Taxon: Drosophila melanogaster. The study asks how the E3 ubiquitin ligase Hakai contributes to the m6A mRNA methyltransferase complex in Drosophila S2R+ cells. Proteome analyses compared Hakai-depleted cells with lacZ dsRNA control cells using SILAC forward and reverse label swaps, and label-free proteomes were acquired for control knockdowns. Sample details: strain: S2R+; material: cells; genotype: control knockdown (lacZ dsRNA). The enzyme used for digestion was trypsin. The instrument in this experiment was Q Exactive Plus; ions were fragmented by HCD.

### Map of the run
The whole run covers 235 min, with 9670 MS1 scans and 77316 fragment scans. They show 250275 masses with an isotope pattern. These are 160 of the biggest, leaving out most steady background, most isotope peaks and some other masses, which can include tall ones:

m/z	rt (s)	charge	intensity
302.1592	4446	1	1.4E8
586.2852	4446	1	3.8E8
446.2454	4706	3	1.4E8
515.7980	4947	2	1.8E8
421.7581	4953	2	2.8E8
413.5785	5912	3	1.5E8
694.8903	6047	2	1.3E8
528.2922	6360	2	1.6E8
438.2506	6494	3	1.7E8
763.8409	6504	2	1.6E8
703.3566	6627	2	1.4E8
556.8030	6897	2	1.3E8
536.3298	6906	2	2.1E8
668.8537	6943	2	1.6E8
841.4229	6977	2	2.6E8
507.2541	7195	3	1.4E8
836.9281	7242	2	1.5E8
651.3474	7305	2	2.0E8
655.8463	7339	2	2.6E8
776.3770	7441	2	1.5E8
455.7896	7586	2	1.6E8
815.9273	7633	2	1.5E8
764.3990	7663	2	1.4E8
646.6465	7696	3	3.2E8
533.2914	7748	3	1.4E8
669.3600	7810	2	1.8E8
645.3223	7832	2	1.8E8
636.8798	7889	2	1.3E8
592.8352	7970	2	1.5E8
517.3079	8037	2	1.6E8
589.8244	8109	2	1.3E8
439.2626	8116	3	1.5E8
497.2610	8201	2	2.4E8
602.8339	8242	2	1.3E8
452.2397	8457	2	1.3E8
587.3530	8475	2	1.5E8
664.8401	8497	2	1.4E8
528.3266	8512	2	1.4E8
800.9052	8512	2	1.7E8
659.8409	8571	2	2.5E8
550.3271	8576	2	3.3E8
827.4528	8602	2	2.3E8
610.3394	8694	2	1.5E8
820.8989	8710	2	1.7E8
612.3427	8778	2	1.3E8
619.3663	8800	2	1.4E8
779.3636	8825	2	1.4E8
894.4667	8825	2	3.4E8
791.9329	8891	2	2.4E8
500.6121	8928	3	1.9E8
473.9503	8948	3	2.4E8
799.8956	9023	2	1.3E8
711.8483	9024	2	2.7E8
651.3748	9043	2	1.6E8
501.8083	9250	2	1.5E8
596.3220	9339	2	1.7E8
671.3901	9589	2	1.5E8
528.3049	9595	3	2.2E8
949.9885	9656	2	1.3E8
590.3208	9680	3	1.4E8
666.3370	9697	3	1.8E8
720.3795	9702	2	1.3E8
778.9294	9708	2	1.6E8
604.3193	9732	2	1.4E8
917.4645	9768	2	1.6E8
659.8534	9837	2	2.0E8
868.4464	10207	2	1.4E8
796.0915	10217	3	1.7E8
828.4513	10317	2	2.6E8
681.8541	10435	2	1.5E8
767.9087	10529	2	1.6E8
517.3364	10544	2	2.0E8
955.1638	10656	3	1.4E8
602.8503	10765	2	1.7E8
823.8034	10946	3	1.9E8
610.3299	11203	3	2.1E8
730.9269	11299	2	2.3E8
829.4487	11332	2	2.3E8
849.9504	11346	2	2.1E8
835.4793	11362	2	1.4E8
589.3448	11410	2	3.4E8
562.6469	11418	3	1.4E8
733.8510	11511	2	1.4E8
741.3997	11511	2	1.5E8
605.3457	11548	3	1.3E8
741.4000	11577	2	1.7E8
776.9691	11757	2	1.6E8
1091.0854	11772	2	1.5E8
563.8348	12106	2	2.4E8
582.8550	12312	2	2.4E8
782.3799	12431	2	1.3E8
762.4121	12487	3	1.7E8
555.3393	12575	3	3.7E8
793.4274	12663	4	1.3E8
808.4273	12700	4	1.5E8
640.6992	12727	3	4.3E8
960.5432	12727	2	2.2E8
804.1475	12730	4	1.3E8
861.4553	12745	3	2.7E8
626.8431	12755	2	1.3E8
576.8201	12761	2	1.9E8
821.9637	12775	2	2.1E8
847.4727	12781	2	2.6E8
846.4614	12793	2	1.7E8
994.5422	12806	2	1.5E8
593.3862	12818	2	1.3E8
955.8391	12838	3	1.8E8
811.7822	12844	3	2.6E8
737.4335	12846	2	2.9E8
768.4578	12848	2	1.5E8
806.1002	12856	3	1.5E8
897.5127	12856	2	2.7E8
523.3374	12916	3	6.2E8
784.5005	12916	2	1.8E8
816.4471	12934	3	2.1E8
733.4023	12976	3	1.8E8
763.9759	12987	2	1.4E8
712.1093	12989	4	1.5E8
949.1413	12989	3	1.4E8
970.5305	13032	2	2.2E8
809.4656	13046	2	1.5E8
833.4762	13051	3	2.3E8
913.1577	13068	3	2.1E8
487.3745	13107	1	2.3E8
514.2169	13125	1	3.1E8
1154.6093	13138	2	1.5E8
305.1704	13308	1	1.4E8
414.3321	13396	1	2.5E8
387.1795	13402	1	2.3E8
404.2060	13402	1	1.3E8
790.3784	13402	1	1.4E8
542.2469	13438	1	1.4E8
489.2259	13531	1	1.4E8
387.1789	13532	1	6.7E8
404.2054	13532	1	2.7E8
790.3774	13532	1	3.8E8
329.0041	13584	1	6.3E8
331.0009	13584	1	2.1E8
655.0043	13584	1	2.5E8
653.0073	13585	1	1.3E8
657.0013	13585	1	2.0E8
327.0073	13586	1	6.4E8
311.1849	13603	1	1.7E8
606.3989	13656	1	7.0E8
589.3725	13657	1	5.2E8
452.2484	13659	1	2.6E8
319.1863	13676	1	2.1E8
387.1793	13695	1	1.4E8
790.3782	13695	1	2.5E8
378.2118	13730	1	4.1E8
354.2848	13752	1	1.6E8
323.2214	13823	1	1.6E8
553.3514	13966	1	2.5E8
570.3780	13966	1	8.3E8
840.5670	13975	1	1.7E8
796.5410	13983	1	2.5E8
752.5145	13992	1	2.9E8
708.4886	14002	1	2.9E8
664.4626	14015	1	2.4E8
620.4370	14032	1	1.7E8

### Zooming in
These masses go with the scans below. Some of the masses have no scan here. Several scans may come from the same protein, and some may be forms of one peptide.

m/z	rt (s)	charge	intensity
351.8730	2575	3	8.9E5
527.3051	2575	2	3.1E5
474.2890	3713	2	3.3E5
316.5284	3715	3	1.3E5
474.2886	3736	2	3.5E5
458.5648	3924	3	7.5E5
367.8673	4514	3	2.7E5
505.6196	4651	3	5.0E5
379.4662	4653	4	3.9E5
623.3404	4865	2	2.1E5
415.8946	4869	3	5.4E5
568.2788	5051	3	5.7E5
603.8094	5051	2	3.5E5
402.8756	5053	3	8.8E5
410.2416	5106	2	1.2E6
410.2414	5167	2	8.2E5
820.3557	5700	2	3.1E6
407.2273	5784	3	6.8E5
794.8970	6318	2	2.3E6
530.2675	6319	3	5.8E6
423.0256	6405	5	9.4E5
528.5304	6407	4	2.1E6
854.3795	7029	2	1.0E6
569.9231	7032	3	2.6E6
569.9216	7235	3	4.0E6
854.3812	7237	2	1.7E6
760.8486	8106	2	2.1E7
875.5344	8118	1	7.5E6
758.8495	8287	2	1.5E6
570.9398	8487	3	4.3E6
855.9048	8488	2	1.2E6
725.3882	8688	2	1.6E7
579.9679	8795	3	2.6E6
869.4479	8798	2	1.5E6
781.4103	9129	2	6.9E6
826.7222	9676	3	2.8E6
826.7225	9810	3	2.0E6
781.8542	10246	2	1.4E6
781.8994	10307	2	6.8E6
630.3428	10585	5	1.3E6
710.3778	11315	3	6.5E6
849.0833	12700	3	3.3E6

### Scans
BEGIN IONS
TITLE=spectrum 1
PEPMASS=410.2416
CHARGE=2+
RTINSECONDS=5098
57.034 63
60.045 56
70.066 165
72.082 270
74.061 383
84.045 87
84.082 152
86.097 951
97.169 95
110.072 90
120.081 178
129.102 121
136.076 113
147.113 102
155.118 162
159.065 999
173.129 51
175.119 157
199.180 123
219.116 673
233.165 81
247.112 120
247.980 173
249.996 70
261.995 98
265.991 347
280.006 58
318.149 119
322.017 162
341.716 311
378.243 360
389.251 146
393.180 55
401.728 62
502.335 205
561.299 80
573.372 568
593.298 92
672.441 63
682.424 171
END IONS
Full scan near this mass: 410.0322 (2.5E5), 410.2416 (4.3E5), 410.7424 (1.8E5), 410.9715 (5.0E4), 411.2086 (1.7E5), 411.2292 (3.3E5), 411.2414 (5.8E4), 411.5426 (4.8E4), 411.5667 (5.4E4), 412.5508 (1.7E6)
Top candidate: M[+15.9949]VAITLR
Estimated confidence: 99%
Interpreted peaks:
175.119: y1
389.251: y3
502.335: y4
573.372: y5
672.441: y6
247.112: b2
318.149: b3
219.116: a2
378.243: p-CH4SO^2
401.728: p-NH3^2
72.082: immonium V
74.061: immonium T
86.097: immonium L/I

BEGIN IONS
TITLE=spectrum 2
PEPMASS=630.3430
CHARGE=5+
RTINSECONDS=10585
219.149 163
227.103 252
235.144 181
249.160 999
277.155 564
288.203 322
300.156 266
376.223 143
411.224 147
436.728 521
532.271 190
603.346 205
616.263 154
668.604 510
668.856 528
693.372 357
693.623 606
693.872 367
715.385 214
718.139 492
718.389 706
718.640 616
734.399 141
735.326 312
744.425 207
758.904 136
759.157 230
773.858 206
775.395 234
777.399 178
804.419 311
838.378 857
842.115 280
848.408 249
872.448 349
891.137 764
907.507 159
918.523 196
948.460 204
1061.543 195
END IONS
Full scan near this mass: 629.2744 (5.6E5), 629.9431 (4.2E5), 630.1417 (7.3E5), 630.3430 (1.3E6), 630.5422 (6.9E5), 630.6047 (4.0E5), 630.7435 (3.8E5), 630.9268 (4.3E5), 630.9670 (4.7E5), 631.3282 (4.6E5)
Top candidate: LYVVFLDGKHLGHIHQSEAEKIVDELR via the M+2 peak
Estimated confidence: 90%
Interpreted peaks:
288.203: y2
532.271: y4
744.425: y6
777.399: y13^2
804.419: y21^3
842.115: y22^3
891.137: y23^3
277.155: b2
376.223: b3
249.160: a2

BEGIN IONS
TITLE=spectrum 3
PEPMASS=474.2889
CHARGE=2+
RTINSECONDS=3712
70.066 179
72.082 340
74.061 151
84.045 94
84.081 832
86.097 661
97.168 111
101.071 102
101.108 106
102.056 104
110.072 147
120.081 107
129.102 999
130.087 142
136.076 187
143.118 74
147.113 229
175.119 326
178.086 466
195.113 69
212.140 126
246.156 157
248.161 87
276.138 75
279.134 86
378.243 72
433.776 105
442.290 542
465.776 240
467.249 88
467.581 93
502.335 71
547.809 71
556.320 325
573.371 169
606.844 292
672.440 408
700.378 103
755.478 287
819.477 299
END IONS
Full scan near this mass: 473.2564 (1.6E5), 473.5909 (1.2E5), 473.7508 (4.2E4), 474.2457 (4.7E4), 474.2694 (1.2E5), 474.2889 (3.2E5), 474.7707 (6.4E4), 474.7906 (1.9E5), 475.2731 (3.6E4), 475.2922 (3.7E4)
Compared with scan 1, the neutral mass is about 128.09 Da heavier. The peaks in common include that scan's y1, y4, y5 and y6.
Top candidate: KM[+15.9949]VAITLR
Estimated confidence: 99%
Interpreted peaks:
175.119: y1
502.335: y4
573.371: y5
672.440: y6
819.477: y7
276.138: b2
755.478: y7-CH4SO
212.140: b2-CH4SO
101.108: a1
442.290: p-CH4SO^2
465.776: p-NH3^2
72.082: immonium V
74.061: immonium T
84.081: immonium K-NH3
86.097: immonium L/I

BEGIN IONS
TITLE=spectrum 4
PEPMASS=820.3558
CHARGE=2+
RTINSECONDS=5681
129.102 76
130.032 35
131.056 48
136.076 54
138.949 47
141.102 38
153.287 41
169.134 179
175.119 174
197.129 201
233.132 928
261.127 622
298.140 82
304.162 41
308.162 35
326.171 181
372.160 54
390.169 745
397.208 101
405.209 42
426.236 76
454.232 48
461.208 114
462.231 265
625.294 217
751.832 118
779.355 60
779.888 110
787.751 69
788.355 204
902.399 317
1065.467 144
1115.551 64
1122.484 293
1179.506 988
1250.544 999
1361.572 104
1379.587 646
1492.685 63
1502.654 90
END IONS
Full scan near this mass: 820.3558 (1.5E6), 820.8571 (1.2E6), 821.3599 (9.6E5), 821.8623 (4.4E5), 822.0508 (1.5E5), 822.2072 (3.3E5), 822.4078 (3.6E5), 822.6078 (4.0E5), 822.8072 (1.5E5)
Top candidate: M[+15.9949]LEAGGYNYYGTER
Estimated confidence: 99%
Interpreted peaks:
175.119: y1
304.162: y2
405.209: y3
462.231: y4
625.294: y5
788.355: y6
902.399: y7
1065.467: y8
1122.484: y9
1179.506: y10
1250.544: y11
1379.587: y12
261.127: b2
390.169: b3
461.208: b4
1361.572: y12-H2O
197.129: b2-CH4SO
326.171: b3-CH4SO
372.160: b3-H2O
397.208: b4-CH4SO
454.232: b5-CH4SO
233.132: a2
136.076: immonium Y

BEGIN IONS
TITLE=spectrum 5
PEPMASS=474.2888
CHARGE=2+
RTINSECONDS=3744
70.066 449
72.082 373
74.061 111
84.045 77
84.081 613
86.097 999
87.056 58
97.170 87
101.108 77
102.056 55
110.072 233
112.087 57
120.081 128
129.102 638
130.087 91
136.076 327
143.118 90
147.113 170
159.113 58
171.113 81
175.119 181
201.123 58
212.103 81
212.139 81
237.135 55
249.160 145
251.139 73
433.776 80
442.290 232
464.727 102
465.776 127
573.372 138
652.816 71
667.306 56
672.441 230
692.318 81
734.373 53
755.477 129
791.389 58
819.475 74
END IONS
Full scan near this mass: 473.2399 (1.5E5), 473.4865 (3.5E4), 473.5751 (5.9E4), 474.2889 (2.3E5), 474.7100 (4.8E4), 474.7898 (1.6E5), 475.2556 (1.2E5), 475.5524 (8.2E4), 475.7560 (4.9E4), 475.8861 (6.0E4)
The same precursor as scan 3. Recurring here: scan 3's y1, y5, y6 and y7.
Top candidate: KM[+15.9949]VAITLR
Estimated confidence: 99%
Interpreted peaks:
175.119: y1
573.372: y5
672.441: y6
819.475: y7
755.477: y7-CH4SO
212.139: b2-CH4SO
101.108: a1
442.290: p-CH4SO^2
465.776: p-NH3^2
72.082: immonium V
74.061: immonium T
84.081: immonium K-NH3
86.097: immonium L/I
112.087: immonium R-NH3

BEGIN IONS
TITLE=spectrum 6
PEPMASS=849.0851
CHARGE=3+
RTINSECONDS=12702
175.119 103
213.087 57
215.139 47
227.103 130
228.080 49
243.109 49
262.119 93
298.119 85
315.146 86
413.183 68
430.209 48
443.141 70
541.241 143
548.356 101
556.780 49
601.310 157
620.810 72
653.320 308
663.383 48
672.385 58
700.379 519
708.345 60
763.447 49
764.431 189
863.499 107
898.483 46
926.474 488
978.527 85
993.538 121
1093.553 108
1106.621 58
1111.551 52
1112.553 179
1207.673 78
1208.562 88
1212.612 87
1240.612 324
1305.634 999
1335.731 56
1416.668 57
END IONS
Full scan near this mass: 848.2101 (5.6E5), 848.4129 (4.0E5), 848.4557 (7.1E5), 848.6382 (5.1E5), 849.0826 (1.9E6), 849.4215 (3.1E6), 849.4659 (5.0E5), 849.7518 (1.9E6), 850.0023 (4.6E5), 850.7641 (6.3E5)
Top candidate: ARFPEVPEWQPDDDVTDFILR
Estimated confidence: 99%
Interpreted peaks:
175.119: y1
548.356: y4
663.383: y5
764.431: y6
863.499: y7
978.527: y8
1093.553: y9
1305.634: y11
653.320: y11^2
601.310: b5
700.379: b6
926.474: b8
1112.553: b9
556.780: b9^2
1240.612: b10
620.810: b10^2
1416.668: y12-NH3
708.345: y12-H2O^2
672.385: a6
898.483: a8
1212.612: a10
213.087: internal PD
227.103: internal PE
315.146: internal WQ
413.183: internal PEW
443.141: internal PDDD
541.241: internal PEWQ

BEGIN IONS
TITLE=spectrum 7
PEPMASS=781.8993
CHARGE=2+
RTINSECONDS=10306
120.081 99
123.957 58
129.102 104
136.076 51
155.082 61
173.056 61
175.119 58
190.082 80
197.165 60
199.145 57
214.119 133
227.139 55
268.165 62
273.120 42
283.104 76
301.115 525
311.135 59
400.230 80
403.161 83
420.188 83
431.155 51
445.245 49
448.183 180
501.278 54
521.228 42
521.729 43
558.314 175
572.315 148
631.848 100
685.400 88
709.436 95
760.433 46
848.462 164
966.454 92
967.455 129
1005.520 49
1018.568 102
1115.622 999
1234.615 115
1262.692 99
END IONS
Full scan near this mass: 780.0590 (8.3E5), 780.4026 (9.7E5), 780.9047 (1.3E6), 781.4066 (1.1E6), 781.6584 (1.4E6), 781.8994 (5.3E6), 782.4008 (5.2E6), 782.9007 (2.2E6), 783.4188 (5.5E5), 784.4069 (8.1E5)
Top candidate: N[+0.9840]GQFPGLYIATGPAR
Estimated confidence: 95%
Interpreted peaks:
175.119: y1
400.230: y4
501.278: y5
572.315: y6
685.400: y7
848.462: y8
1018.568: y10
1115.622: y11
558.314: y11^2
1262.692: y12
631.848: y12^2
173.056: b2
301.115: b3
448.183: b4
283.104: b3-H2O
431.155: b4-NH3
273.120: a3
420.188: a4
155.082: internal PG
268.165: internal PGL
120.081: immonium F
136.076: immonium Y

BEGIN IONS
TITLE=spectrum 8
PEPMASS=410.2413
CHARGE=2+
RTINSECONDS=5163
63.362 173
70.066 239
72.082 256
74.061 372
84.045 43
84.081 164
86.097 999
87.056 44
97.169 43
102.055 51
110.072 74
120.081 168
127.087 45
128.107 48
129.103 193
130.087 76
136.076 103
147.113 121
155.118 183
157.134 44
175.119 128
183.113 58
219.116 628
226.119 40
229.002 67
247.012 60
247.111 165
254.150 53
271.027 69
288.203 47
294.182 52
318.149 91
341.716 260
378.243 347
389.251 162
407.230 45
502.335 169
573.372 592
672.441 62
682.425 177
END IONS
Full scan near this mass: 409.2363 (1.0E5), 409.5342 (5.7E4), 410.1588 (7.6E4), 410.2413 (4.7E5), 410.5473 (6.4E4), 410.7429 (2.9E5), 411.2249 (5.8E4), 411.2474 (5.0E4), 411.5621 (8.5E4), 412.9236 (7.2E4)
Same precursor as scan 1. Shared peaks include scan 1's b2, b3, y1, y3, y4, y5 and y6.
Top candidate: M[+15.9949]VAITLR
Estimated confidence: 99%
Interpreted peaks:
175.119: y1
288.203: y2
389.251: y3
502.335: y4
573.372: y5
672.441: y6
247.111: b2
318.149: b3
183.113: b2-CH4SO
254.150: b3-CH4SO
219.116: a2
378.243: p-CH4SO^2
72.082: immonium V
74.061: immonium T
86.097: immonium L/I

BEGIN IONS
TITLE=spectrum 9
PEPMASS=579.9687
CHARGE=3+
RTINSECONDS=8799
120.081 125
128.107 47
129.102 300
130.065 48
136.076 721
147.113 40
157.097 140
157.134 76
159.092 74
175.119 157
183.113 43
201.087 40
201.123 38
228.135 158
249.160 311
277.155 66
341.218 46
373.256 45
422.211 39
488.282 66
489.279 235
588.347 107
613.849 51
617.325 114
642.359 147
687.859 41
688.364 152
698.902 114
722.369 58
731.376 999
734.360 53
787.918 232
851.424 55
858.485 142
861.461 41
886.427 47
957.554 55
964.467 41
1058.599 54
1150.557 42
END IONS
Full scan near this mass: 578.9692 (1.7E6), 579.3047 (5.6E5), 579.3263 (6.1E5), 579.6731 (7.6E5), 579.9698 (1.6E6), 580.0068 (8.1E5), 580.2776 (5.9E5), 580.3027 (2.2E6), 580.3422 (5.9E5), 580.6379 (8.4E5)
Top candidate: YLSERVESWVSQVR
Estimated confidence: 99%
Interpreted peaks:
175.119: y1
489.279: y4
588.347: y5
861.461: y7
687.859: y11^2
731.376: y12^2
787.918: y13^2
277.155: b2
964.467: b8
1150.557: b9
722.369: y12-H2O^2
249.160: a2
183.113: internal LS-H2O
201.123: internal LS
228.135: internal QV
136.076: immonium Y
159.092: immonium W

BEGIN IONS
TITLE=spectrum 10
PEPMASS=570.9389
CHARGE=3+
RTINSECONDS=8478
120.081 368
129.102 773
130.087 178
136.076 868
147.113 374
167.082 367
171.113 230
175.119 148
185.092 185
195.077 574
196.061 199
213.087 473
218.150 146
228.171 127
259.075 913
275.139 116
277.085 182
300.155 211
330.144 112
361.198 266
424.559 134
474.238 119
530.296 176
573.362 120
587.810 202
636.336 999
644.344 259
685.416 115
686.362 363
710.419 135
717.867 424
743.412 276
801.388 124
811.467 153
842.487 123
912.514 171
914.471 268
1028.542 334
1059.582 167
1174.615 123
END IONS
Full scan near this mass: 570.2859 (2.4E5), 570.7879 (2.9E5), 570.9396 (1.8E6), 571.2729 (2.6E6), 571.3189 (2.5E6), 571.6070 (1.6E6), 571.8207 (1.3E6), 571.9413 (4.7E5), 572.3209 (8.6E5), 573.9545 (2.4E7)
Top candidate: EM[+15.9949]YPDFTTHLELAK
Estimated confidence: 99%
Interpreted peaks:
147.113: y1
218.150: y2
573.362: y5
710.419: y6
811.467: y7
912.514: y8
1059.582: y9
530.296: y9^2
1174.615: y10
587.810: y10^2
636.336: y11^2
424.559: y11^3
717.867: y12^2
277.085: b2
129.102: y1-H2O
130.087: y1-NH3
213.087: b2-CH4SO
259.075: b2-H2O
120.081: immonium F
136.076: immonium Y
Another precursor seems to contribute: IGEVVGIVC[+125.0477]K [z=2] - b2 171.113, b3 300.155, y3 474.238, y5 644.344, y6 743.412, y7 842.487, y9 1028.542

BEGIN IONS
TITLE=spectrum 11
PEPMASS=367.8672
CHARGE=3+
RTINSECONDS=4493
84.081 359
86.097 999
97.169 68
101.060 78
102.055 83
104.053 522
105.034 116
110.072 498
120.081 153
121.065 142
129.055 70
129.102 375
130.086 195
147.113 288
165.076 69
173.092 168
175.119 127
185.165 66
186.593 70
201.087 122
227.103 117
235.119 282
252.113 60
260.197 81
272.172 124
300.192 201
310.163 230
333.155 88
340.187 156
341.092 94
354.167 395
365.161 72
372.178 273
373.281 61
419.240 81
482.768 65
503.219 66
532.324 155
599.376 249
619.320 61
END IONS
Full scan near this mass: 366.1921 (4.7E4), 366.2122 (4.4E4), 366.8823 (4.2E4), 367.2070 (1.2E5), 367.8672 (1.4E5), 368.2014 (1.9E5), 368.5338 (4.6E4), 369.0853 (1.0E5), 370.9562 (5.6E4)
Top candidate: HPHMPELIK
Estimated confidence: 99%
Interpreted peaks:
147.113: y1
260.197: y2
373.281: y3
599.376: y5
300.192: y5^2
482.768: y8^2
235.119: b2
372.178: b3
186.593: b3^2
503.219: b4
252.113: b4^2
365.161: b6^2
129.102: y1-H2O
130.086: y1-NH3
354.167: b3-H2O
227.103: internal PE
340.187: internal PEL
84.081: immonium K-NH3
86.097: immonium L/I
102.055: immonium E
104.053: immonium M
110.072: immonium H

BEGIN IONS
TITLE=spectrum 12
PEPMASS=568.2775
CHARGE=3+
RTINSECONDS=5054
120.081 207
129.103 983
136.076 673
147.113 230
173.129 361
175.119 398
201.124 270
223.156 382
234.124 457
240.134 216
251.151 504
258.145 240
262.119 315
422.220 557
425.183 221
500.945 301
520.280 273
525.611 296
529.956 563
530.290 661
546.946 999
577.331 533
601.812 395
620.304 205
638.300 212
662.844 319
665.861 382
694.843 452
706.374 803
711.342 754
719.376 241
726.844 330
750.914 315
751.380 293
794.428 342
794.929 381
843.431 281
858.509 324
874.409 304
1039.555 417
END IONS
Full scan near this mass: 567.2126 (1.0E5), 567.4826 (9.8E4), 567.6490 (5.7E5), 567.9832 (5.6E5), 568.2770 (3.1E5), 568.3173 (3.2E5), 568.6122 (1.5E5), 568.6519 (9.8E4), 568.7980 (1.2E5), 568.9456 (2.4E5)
Top candidate: HLIDM[+15.9949]GMM[+15.9949]PLSNRR
Estimated confidence: 10%
Close rivals: HLIDM[+15.9949]GM[+15.9949]MPLSNRR (prob. 10%); HLIDMGM[+15.9949]M[+15.9949]PLSNRR (prob. 10%); another sequence or form (prob. 70%)
Localization is not certain.
Interpreted peaks for the first candidate:
175.119: y1
726.844: y12^2
251.151: b2
240.134: b4^2
694.843: y12-CH4SO^2
223.156: a2
546.946: p-CH4SO^3
Another precursor seems to contribute: LSGLKYPVHETTVTR [z=3] - b2 201.124, b3 258.145, y5 577.331, y6 706.374, y7 843.431, b8 858.509, y9 1039.555

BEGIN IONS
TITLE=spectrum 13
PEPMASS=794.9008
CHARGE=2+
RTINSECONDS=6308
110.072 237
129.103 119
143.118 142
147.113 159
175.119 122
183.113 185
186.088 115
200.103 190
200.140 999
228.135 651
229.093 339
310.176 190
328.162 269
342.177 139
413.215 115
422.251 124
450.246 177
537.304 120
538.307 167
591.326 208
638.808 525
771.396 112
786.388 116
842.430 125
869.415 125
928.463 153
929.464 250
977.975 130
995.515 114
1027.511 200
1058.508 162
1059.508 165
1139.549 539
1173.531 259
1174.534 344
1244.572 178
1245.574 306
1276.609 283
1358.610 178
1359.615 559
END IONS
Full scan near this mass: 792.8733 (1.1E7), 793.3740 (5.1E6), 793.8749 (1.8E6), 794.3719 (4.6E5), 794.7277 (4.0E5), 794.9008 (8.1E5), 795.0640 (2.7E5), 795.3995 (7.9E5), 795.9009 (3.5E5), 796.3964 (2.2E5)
Top candidate: GAAIHGNVYDATPFR
Estimated confidence: 90%
Interpreted peaks:
175.119: y1
591.326: y5
869.415: y7
1139.549: y10
1276.609: y11
638.808: y11^2
200.103: b3
450.246: b5
422.251: a5
786.388: p-NH3^2
110.072: immonium H

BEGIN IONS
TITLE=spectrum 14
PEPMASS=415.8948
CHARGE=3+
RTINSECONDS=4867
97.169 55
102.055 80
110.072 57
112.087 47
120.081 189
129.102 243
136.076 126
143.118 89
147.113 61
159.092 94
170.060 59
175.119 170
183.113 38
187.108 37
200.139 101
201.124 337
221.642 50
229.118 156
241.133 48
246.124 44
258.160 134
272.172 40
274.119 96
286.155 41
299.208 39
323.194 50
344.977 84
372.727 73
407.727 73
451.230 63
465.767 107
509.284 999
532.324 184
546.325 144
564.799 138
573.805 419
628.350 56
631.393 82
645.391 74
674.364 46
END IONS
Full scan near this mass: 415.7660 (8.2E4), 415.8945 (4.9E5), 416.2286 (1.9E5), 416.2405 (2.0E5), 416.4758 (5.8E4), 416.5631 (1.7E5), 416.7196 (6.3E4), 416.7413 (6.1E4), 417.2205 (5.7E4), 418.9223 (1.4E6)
Top candidate: VESWVSQVRR
Estimated confidence: 99%
Interpreted peaks:
175.119: y1
323.194: y5^2
372.727: y6^2
465.767: y7^2
509.284: y8^2
573.805: y9^2
229.118: b2
628.350: y5-NH3
564.799: y9-H2O^2
201.124: a2
187.108: internal VS
246.124: internal SW-CO
258.160: internal WV-CO
274.119: internal SW
286.155: internal WV
102.055: immonium E
112.087: immonium R-NH3
159.092: immonium W

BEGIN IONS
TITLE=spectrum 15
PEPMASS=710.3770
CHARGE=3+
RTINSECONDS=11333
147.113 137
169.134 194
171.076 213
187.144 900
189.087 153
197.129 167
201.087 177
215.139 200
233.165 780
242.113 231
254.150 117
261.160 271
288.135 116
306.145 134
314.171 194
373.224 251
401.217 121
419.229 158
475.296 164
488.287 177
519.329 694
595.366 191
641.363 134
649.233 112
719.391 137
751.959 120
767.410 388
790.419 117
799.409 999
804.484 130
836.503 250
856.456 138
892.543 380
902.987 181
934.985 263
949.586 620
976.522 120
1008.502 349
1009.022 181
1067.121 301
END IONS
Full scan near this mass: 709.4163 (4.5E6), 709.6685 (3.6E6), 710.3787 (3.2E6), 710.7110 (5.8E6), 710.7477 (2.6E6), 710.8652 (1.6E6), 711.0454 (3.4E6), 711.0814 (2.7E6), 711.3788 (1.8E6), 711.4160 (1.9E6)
Top candidate: IFGTLPQM[+15.9949]M[+15.9949]EIGFIPFKK
Estimated confidence: 90%
Interpreted peaks:
147.113: y1
519.329: y4
836.503: y7
949.586: y8
475.296: y8^2
799.409: y13^2
934.985: y16^2
261.160: b2
419.229: b4
767.410: y13-CH4SO^2
902.987: y16-CH4SO^2
401.217: b4-H2O
233.165: a2
187.144: internal TL-CO
197.129: internal TL-H2O
215.139: internal TL
288.135: internal FGT-H2O
306.145: internal FGT
373.224: internal PFK
649.233: internal PQM[+15.9949]M[+15.9949]E

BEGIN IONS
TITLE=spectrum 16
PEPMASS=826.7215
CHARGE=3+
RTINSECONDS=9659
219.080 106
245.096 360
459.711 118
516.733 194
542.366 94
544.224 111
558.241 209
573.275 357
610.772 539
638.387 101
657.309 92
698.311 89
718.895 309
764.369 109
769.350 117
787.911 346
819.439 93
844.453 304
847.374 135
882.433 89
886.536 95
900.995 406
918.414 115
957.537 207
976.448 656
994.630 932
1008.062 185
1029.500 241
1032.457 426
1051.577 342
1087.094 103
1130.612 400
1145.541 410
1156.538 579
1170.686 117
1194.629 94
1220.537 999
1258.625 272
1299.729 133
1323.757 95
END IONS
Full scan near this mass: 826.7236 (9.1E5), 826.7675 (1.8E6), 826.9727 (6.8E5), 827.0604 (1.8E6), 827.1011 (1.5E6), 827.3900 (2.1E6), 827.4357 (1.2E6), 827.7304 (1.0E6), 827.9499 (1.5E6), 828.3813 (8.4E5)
Top candidate: THFM[+15.9949]SNLANLIPM[+15.9949]PDYNQSPR
Estimated confidence: 90%
Interpreted peaks:
764.369: y6
976.448: y8
1220.537: y10
610.772: y10^2
847.374: b7
918.414: b8
459.711: b8^2
1032.457: b9
516.733: b9^2
1145.541: b10
573.275: b10^2
1258.625: b11
1156.538: y10-CH4SO
1194.629: b11-CH4SO
245.096: internal PM[+15.9949]

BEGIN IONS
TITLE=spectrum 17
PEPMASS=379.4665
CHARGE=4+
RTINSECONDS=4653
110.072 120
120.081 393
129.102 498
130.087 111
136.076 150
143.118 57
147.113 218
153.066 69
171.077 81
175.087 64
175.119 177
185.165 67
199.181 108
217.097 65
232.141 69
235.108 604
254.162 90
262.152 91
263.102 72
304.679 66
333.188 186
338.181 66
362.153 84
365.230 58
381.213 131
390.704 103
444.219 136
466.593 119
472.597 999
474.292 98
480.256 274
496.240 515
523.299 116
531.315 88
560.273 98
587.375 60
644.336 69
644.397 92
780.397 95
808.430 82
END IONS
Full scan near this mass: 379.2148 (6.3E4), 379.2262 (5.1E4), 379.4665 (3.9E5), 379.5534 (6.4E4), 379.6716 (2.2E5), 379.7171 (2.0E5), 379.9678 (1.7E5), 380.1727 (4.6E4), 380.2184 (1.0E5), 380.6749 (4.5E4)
Top candidate: VPRPATIGDKFASR
Estimated confidence: 99%
Interpreted peaks:
175.119: y1
262.152: y2
333.188: y3
480.256: y4
304.679: y5^2
780.397: y7
390.704: y7^2
472.597: y13^3
523.299: internal PRPAT
120.081: immonium F

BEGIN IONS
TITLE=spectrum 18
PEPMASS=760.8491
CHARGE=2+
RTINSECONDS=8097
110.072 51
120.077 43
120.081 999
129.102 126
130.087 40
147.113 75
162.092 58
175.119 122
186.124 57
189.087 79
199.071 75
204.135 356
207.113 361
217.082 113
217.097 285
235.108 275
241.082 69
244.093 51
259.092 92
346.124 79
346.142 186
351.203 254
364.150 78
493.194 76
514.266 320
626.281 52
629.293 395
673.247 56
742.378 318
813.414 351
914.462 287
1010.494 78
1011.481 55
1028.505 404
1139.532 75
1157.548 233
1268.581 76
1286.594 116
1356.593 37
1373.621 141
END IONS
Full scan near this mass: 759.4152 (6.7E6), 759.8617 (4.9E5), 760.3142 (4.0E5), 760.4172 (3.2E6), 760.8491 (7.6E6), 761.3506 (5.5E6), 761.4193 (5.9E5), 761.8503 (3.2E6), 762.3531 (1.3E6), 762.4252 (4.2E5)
Top candidate: FSEENTAIDYFGK
Estimated confidence: 99%
Interpreted peaks:
147.113: y1
204.135: y2
351.203: y3
514.266: y4
629.293: y5
742.378: y6
813.414: y7
914.462: y8
1028.505: y9
1157.548: y10
1286.594: y11
1373.621: y12
235.108: b2
364.150: b3
493.194: b4
129.102: y1-H2O
130.087: y1-NH3
186.124: y2-H2O
1010.494: y9-H2O
1011.481: y9-NH3
1139.532: y10-H2O
1268.581: y11-H2O
217.097: b2-H2O
346.142: b3-H2O
207.113: a2
189.087: internal SE-CO
199.071: internal SE-H2O
217.082: internal SE
241.082: internal EE-H2O
244.093: internal EN
259.092: internal EE
346.124: internal SEE
120.081: immonium F

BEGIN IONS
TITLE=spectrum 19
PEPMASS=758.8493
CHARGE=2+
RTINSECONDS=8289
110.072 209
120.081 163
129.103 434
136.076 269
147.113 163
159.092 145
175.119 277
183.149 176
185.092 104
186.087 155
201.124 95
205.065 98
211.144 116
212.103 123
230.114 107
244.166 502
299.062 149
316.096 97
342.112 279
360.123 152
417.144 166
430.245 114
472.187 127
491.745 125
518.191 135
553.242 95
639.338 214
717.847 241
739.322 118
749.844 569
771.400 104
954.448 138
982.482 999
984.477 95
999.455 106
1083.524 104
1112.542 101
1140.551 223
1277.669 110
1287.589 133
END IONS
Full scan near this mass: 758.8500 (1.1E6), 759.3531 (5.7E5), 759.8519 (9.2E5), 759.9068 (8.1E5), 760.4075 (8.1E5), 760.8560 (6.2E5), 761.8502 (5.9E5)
Top candidate: QTM[+15.9949]GTPC[+125.0477]LNWPK
Estimated confidence: 99%
Interpreted peaks:
147.113: y1
244.166: y2
430.245: y3
982.482: y7
491.745: y7^2
1083.524: y8
1140.551: y9
1287.589: y10
230.114: b2
129.103: y1-H2O
212.103: b2-H2O
360.123: b3-NH3
417.144: b4-NH3
518.191: b5-NH3
749.844: p-H2O^2
205.065: internal M[+15.9949]G
553.242: internal PC[+125.0477]LN
739.322: internal PC[+125.0477]LNW
159.092: immonium W

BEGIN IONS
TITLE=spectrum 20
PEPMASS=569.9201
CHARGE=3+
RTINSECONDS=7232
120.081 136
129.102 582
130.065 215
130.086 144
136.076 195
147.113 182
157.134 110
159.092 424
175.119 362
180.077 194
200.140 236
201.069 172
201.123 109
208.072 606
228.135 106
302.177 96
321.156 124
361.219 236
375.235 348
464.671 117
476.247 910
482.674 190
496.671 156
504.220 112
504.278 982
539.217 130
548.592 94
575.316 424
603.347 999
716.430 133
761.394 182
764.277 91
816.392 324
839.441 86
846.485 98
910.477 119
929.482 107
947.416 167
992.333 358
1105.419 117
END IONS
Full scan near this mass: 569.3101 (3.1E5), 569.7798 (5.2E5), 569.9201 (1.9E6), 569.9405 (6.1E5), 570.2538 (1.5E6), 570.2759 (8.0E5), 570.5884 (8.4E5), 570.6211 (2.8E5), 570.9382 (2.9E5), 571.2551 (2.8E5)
Top candidate: M[+15.9949]DEKEDC[+125.0477]IVESIR
Estimated confidence: 90%
Interpreted peaks:
175.119: y1
375.235: y3
504.278: y4
603.347: y5
302.177: y5^2
716.430: y6
764.277: b6
992.333: b7
496.671: b7^2
1105.419: b8
548.592: p-CH4SO^3

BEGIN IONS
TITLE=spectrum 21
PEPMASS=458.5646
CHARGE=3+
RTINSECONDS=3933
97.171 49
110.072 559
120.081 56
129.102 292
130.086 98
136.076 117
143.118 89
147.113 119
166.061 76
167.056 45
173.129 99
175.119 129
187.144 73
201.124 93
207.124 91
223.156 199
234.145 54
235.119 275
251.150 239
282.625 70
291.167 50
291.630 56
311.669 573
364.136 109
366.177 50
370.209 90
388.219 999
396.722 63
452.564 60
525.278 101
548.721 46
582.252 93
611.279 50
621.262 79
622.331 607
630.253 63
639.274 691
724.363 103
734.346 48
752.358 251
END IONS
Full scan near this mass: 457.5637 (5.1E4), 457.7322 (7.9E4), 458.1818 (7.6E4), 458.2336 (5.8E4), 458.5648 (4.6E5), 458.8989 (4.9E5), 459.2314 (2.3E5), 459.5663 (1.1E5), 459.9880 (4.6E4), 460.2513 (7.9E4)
Top candidate: HLDTDGLPHPGSK
Estimated confidence: 99%
Interpreted peaks:
147.113: y1
234.145: y2
291.167: y3
388.219: y4
525.278: y5
622.331: y6
311.669: y6^2
396.722: y8^2
251.150: b2
366.177: b3
582.252: b5
291.630: b5^2
639.274: b6
752.358: b7
129.102: y1-H2O
130.086: y1-NH3
370.209: y4-H2O
282.625: b5-H2O^2
621.262: b6-H2O
734.346: b7-H2O
223.156: a2
611.279: a6
724.363: a7
452.564: p-H2O^3
207.124: internal PH-CO
235.119: internal PH
110.072: immonium H

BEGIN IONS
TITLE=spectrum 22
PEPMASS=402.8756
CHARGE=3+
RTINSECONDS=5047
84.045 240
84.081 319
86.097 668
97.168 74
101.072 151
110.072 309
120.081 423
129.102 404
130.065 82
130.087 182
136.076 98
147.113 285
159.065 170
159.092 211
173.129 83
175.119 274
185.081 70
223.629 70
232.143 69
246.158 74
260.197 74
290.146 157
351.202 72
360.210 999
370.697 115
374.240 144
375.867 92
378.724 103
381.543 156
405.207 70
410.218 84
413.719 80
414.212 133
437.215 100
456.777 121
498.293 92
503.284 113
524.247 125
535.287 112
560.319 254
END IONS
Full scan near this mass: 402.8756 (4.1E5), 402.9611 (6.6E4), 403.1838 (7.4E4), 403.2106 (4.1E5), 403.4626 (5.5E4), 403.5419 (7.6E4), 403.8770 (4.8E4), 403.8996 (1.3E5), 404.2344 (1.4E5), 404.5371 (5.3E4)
Top candidate: M[+15.9949]M[+15.9949]RPVWNLK
Estimated confidence: 99%
Interpreted peaks:
147.113: y1
260.197: y2
374.240: y3
560.319: y4
378.724: y6^2
456.777: y7^2
129.102: y1-H2O
130.087: y1-NH3
381.543: p-CH4SO^3
414.212: internal WNL
84.081: immonium K-NH3
86.097: immonium L/I
159.092: immonium W

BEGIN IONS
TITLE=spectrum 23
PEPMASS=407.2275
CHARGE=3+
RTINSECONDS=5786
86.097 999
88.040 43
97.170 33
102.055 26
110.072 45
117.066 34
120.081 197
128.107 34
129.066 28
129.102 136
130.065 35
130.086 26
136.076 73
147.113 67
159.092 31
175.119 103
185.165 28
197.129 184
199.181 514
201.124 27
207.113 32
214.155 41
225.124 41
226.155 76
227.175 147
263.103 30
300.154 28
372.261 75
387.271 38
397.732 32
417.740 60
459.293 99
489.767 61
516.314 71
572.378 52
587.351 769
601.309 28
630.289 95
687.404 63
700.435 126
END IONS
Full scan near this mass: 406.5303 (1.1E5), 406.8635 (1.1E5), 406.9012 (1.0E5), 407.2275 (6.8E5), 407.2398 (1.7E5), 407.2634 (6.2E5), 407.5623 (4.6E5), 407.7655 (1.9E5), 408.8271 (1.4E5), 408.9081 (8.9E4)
Top candidate: QLGSFDLSPKK
Estimated confidence: 99%
Interpreted peaks:
147.113: y1
372.261: y3
459.293: y4
572.378: y5
687.404: y6
417.740: y7^2
489.767: y9^2
129.102: y1-H2O
130.086: y1-NH3
225.124: b2-NH3
630.289: b6-H2O
214.155: a2
201.124: internal LS
226.155: internal PK
263.103: internal FD
86.097: immonium L/I
88.040: immonium D
120.081: immonium F

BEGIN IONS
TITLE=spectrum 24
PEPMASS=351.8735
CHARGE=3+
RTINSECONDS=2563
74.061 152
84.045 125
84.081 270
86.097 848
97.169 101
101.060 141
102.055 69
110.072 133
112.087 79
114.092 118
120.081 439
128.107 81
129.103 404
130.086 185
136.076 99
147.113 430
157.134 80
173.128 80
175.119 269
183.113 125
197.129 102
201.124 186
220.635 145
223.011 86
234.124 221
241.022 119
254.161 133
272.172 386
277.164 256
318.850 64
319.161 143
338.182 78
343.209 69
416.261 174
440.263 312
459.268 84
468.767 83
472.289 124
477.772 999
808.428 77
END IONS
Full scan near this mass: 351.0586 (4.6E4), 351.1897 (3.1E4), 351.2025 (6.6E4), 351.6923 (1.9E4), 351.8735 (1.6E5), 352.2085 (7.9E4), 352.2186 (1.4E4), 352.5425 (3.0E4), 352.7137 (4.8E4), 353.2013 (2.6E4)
Relative to scan 17, this peptide measures about 461.24 Da lighter. Shifted by that mass, divided by the ion's charge: that scan's y5^2 to 74.061 (y1^2 here), y7 to 319.161 (y3 here), y13^3 to 318.850 (y9^3 here).
Top candidate: VPRPATIGDK
Estimated confidence: 90%
Interpreted peaks:
147.113: y1
74.061: y1^2
319.161: y3
477.772: y9^2
318.850: y9^3
197.129: b2
129.103: y1-H2O
130.086: y1-NH3
468.767: y9-H2O^2
84.081: immonium K-NH3
86.097: immonium L/I
112.087: immonium R-NH3

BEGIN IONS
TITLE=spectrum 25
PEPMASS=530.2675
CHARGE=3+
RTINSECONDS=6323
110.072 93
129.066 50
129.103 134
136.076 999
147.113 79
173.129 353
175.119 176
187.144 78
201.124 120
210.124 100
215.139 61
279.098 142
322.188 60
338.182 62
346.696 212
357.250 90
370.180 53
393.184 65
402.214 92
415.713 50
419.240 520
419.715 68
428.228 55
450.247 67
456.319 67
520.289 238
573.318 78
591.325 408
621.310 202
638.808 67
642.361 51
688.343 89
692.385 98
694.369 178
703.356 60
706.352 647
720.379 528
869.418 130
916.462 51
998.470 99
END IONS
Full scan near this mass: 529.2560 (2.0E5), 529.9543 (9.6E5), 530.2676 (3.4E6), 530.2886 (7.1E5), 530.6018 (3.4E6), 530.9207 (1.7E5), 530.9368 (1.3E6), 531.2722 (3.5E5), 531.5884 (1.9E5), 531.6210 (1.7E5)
Same neutral mass as scan 13, in a different charge state and at about the same time. The peaks in common include that scan's b5, y1, y5, y7 and y11^2.
Top candidate: GAAIHGNVYDATPFR
Estimated confidence: 99%
Interpreted peaks:
175.119: y1
322.188: y2
419.240: y3
210.124: y3^2
520.289: y4
591.325: y5
706.352: y6
869.418: y7
638.808: y11^2
129.066: b2
450.247: b5
621.310: b7
720.379: b8
998.470: b10
402.214: y3-NH3
573.318: y5-H2O
688.343: y6-H2O
703.356: b8-NH3
692.385: a8
279.098: internal YD
110.072: immonium H
136.076: immonium Y

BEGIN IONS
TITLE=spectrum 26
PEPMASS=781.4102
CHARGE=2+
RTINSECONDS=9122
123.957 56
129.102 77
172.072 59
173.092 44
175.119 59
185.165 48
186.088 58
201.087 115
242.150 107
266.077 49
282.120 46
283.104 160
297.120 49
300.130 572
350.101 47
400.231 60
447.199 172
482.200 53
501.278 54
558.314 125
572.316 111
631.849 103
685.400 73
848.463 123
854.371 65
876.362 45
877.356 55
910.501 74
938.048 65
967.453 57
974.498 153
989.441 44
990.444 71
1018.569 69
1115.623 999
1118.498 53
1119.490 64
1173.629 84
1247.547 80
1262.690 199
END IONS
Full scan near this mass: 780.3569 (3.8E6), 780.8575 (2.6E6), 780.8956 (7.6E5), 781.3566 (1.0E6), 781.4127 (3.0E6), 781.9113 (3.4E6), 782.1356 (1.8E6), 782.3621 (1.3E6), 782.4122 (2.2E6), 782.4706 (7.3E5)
Compared with scan 7, the neutral mass is about 0.98 Da lighter. Shared peaks include that scan's y6, y7, y8, y10, y11, y11^2, y12 and y12^2. Moved by the same mass: scan 7's b2 to 172.072, b3 to 300.130, b4 to 447.199.
Top candidate: NGQFPGLYIATGPAR
Estimated confidence: 99%
Interpreted peaks:
175.119: y1
400.231: y4
501.278: y5
572.316: y6
685.400: y7
848.463: y8
1018.569: y10
1115.623: y11
558.314: y11^2
1262.690: y12
631.849: y12^2
172.072: b2
300.130: b3
447.199: b4
282.120: b3-H2O
283.104: b3-NH3
173.092: internal AT
186.088: internal GQ

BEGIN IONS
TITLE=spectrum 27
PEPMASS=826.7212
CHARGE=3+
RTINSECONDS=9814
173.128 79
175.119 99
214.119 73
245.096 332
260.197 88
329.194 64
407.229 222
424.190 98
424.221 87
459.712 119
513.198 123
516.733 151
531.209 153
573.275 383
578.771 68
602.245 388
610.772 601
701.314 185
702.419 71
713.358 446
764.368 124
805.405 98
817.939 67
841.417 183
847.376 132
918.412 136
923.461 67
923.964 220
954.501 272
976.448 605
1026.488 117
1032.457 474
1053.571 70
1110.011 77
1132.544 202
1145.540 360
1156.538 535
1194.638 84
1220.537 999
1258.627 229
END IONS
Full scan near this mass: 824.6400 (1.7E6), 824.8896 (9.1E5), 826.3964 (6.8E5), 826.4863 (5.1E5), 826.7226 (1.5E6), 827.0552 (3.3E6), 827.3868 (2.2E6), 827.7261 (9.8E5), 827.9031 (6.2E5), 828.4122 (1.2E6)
The same precursor as scan 16, but 3 min later. The peaks in common include scan 16's b9^2, b10, b10^2, b11, y6, y8, y10 and y10^2.
Top candidate: THFM[+15.9949]SNLANLIPM[+15.9949]PDYNQSPR
Estimated confidence: 90%
Interpreted peaks:
175.119: y1
764.368: y6
976.448: y8
1220.537: y10
610.772: y10^2
847.376: b7
424.190: b7^2
918.412: b8
459.712: b8^2
1032.457: b9
516.733: b9^2
1145.540: b10
573.275: b10^2
1258.627: b11
1156.538: y10-CH4SO
578.771: y10-CH4SO^2
602.245: b5-H2O
245.096: internal PM[+15.9949]

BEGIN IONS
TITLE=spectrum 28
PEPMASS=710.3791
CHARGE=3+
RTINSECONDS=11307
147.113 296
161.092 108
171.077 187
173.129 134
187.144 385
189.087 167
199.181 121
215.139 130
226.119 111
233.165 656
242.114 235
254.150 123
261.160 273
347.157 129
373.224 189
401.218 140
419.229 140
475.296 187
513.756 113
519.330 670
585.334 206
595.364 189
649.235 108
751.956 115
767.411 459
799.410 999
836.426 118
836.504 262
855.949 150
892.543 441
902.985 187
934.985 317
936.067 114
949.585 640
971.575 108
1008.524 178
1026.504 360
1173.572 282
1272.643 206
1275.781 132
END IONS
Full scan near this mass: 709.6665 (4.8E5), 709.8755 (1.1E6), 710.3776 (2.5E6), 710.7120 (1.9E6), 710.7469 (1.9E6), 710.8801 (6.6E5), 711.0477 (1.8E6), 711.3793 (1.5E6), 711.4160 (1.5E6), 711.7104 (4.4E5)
The same precursor as scan 15 and at about the same time. Shared peaks include scan 15's b4, y1, y4, y7, y8, y8^2, y13^2 and y16^2.
Top candidate: IFGTLPQM[+15.9949]M[+15.9949]EIGFIPFKK
Estimated confidence: 90%
Interpreted peaks:
147.113: y1
519.330: y4
836.504: y7
949.585: y8
475.296: y8^2
799.410: y13^2
855.949: y14^2
934.985: y16^2
1008.524: y17^2
261.160: b2
419.229: b4
767.411: y13-CH4SO^2
902.985: y16-CH4SO^2
401.218: b4-H2O
233.165: a2
187.144: internal TL-CO
215.139: internal TL
226.119: internal PQ
373.224: internal PFK
649.235: internal PQM[+15.9949]M[+15.9949]E

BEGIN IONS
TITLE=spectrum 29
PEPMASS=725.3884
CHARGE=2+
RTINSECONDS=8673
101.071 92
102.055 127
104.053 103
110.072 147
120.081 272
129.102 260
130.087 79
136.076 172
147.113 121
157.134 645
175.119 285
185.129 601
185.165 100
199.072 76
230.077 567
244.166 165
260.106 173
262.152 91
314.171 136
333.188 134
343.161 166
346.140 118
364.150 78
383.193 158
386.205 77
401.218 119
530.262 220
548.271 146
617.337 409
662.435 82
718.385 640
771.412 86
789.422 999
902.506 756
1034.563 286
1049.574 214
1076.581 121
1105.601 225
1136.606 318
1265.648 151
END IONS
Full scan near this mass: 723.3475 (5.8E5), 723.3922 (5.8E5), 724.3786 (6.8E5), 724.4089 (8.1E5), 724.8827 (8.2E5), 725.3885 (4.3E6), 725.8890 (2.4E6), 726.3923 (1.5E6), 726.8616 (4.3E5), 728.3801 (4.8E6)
Top candidate: AIESFLATGNIASR
Estimated confidence: 99%
Interpreted peaks:
175.119: y1
262.152: y2
333.188: y3
617.337: y6
718.385: y7
789.422: y8
902.506: y9
1049.574: y10
1136.606: y11
1265.648: y12
185.129: b2
314.171: b3
548.271: b5
771.412: y8-H2O
386.205: y8-H2O^2
383.193: b4-H2O
530.262: b5-H2O
157.134: a2
346.140: internal ESF-H2O
364.150: internal ESF
102.055: immonium E
120.081: immonium F

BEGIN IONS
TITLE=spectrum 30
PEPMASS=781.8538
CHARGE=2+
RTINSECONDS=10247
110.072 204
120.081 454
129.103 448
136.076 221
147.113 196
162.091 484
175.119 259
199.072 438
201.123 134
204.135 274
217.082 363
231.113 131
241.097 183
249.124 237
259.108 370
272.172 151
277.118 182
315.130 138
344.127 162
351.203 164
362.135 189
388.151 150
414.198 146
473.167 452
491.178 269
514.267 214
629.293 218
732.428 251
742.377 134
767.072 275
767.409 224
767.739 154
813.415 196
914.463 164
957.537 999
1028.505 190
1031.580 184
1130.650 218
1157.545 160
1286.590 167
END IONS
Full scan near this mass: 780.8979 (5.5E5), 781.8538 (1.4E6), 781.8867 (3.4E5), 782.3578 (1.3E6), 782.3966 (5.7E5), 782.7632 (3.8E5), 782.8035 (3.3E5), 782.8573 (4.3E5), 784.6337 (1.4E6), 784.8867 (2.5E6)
Relative to scan 18, the neutral mass is about 42.01 Da heavier. The peaks in common include that scan's y4, y5, y6, y7, y8, y9, y10 and y11. Moved by the same mass: scan 18's b2 to 277.118.
Top candidate: [+42.0106]-FSEENTAIDYFGK
Estimated confidence: 80%
Close rivals: another sequence or form (prob. 20%)
Interpreted peaks:
147.113: y1
204.135: y2
351.203: y3
514.267: y4
629.293: y5
742.377: y6
813.415: y7
914.463: y8
1028.505: y9
1157.545: y10
1286.590: y11
277.118: b2
129.103: y1-H2O
259.108: b2-H2O
388.151: b3-H2O
162.091: a1
249.124: a2
199.072: internal SE-H2O
217.082: internal SE
120.081: immonium F
136.076: immonium Y

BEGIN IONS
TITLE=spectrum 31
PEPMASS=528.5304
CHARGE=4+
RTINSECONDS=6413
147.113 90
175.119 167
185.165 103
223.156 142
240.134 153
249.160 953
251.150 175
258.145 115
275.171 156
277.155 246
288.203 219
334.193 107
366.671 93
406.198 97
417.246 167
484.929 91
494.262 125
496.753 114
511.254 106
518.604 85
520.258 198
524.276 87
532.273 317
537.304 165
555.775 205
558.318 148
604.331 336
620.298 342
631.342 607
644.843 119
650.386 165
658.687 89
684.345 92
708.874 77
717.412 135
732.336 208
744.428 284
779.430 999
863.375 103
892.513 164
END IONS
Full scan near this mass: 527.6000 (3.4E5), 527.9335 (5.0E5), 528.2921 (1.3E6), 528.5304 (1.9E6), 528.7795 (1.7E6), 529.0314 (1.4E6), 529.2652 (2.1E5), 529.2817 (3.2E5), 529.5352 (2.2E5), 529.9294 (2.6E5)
Top candidate: HLGHIHQSEAEKIVDELR
Estimated confidence: 99%
Interpreted peaks:
175.119: y1
288.203: y2
417.246: y3
532.273: y4
631.342: y5
744.428: y6
644.843: y11^2
708.874: y12^2
518.604: y13^3
658.687: y17^3
251.150: b2
558.318: b5
520.258: b9^2
555.775: b10^2
620.298: b11^2
684.345: b12^2
494.262: b13^3
511.254: b9-H2O^2
223.156: a2
524.276: p-NH3^4
240.134: internal EK-H2O
258.145: internal EK
Another precursor seems to contribute: YIEIYVQK [z=2] - y1 147.113, y2 275.171, b2 277.155, b3 406.198, y4 537.304, y5 650.386, y6 779.430, y7 892.513

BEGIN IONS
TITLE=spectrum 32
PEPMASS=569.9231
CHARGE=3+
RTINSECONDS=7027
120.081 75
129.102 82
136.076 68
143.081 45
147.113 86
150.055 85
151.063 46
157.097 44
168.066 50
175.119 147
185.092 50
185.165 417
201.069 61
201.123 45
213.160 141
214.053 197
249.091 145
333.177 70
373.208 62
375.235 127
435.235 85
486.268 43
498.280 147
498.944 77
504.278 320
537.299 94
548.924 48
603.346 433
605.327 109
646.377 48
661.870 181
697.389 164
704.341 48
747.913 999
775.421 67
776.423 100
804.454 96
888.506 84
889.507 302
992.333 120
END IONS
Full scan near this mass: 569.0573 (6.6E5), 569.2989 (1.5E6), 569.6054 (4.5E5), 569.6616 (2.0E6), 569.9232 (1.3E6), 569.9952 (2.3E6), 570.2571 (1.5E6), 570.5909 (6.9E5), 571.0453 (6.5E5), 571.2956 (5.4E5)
The same precursor as scan 20, but 3 min earlier. The peaks in common include scan 20's b7, y1, y3, y4 and y5.
Top candidate: M[+15.9949]DEKEDC[+125.0477]IVESIR
Estimated confidence: 90%
Interpreted peaks:
175.119: y1
375.235: y3
504.278: y4
603.346: y5
992.333: b7
486.268: y4-H2O
Another precursor seems to contribute: TM[+15.9949]LESLIADK [z=2] - y1 147.113, b2 249.091, y3 333.177, y6 646.377, y7 775.421, y8 888.506

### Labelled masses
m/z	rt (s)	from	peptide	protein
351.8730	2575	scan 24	VPRPATIGDK	Polr1B
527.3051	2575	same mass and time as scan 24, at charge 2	VPRPATIGDK	Polr1B
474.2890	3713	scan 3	KM[+15.9949]VAITLR	Polr1B
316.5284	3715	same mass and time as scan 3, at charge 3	KM[+15.9949]VAITLR	Polr1B
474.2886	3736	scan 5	KM[+15.9949]VAITLR	Polr1B
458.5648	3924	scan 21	HLDTDGLPHPGSK	Polr1B
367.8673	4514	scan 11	HPHMPELIK	Polr1B
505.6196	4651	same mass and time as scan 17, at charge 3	VPRPATIGDKFASR	Polr1B
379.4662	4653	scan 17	VPRPATIGDKFASR	Polr1B
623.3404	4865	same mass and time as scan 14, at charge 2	VESWVSQVRR	Polr1B
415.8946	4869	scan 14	VESWVSQVRR	Polr1B
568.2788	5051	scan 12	HLIDM[+15.9949]GMM[+15.9949]PLSNRR (only a guess)	Polr1B, if the peptide is right
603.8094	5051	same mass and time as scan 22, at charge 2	M[+15.9949]M[+15.9949]RPVWNLK	Polr1B
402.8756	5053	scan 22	M[+15.9949]M[+15.9949]RPVWNLK	Polr1B
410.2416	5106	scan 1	M[+15.9949]VAITLR	Polr1B
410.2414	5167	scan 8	M[+15.9949]VAITLR	Polr1B
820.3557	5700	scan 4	M[+15.9949]LEAGGYNYYGTER	Polr1B
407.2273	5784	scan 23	QLGSFDLSPKK	Polr1B
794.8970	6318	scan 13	GAAIHGNVYDATPFR	Polr1B
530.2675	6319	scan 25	GAAIHGNVYDATPFR	Polr1B
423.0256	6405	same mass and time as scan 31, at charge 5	HLGHIHQSEAEKIVDELR	Polr1B
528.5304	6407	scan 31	HLGHIHQSEAEKIVDELR	Polr1B
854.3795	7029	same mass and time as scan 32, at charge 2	M[+15.9949]DEKEDC[+125.0477]IVESIR	Polr1B
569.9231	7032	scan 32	M[+15.9949]DEKEDC[+125.0477]IVESIR	Polr1B
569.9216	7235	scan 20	M[+15.9949]DEKEDC[+125.0477]IVESIR	Polr1B
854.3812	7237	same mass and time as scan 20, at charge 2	M[+15.9949]DEKEDC[+125.0477]IVESIR	Polr1B
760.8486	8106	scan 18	FSEENTAIDYFGK	Polr1B
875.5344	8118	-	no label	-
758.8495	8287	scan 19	QTM[+15.9949]GTPC[+125.0477]LNWPK	Polr1B
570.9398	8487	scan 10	EM[+15.9949]YPDFTTHLELAK	Polr1B
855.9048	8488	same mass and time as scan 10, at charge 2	EM[+15.9949]YPDFTTHLELAK	Polr1B
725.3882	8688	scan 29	AIESFLATGNIASR	Polr1B
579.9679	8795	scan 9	YLSERVESWVSQVR	Polr1B
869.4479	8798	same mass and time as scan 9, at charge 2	YLSERVESWVSQVR	Polr1B
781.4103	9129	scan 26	NGQFPGLYIATGPAR	Polr1B
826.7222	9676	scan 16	THFM[+15.9949]SNLANLIPM[+15.9949]PDYNQSPR	Polr1B
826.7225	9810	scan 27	THFM[+15.9949]SNLANLIPM[+15.9949]PDYNQSPR	Polr1B
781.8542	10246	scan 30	[+42.0106]-FSEENTAIDYFGK (uncertain)	Polr1B, if the peptide is right
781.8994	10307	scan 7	N[+0.9840]GQFPGLYIATGPAR	Polr1B
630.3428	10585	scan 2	LYVVFLDGKHLGHIHQSEAEKIVDELR via the M+2 peak	Polr1B
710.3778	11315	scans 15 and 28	IFGTLPQM[+15.9949]M[+15.9949]EIGFIPFKK	Polr1B
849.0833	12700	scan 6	ARFPEVPEWQPDDDVTDFILR	Polr1B

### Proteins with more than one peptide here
- Scans 1, 2, 3, 4, 5, 6, 7, 8, 9, 10, 11, 13, 14, 15, 16, 17, 18, 19, 20, 21, 22, 23, 24, 25, 26, 27, 28, 29, 31 and 32: 23 peptides of DNA-directed RNA polymerase I subunit RPA2 (Polr1B, P20028). These scans cover residues 309-329, 384-398, 429-442, 554-580, 584-625, 648-682, 692-703, 789-810, 833-877 and 928-969 of its 1129 residues. Scans 12 and 30 may belong here too.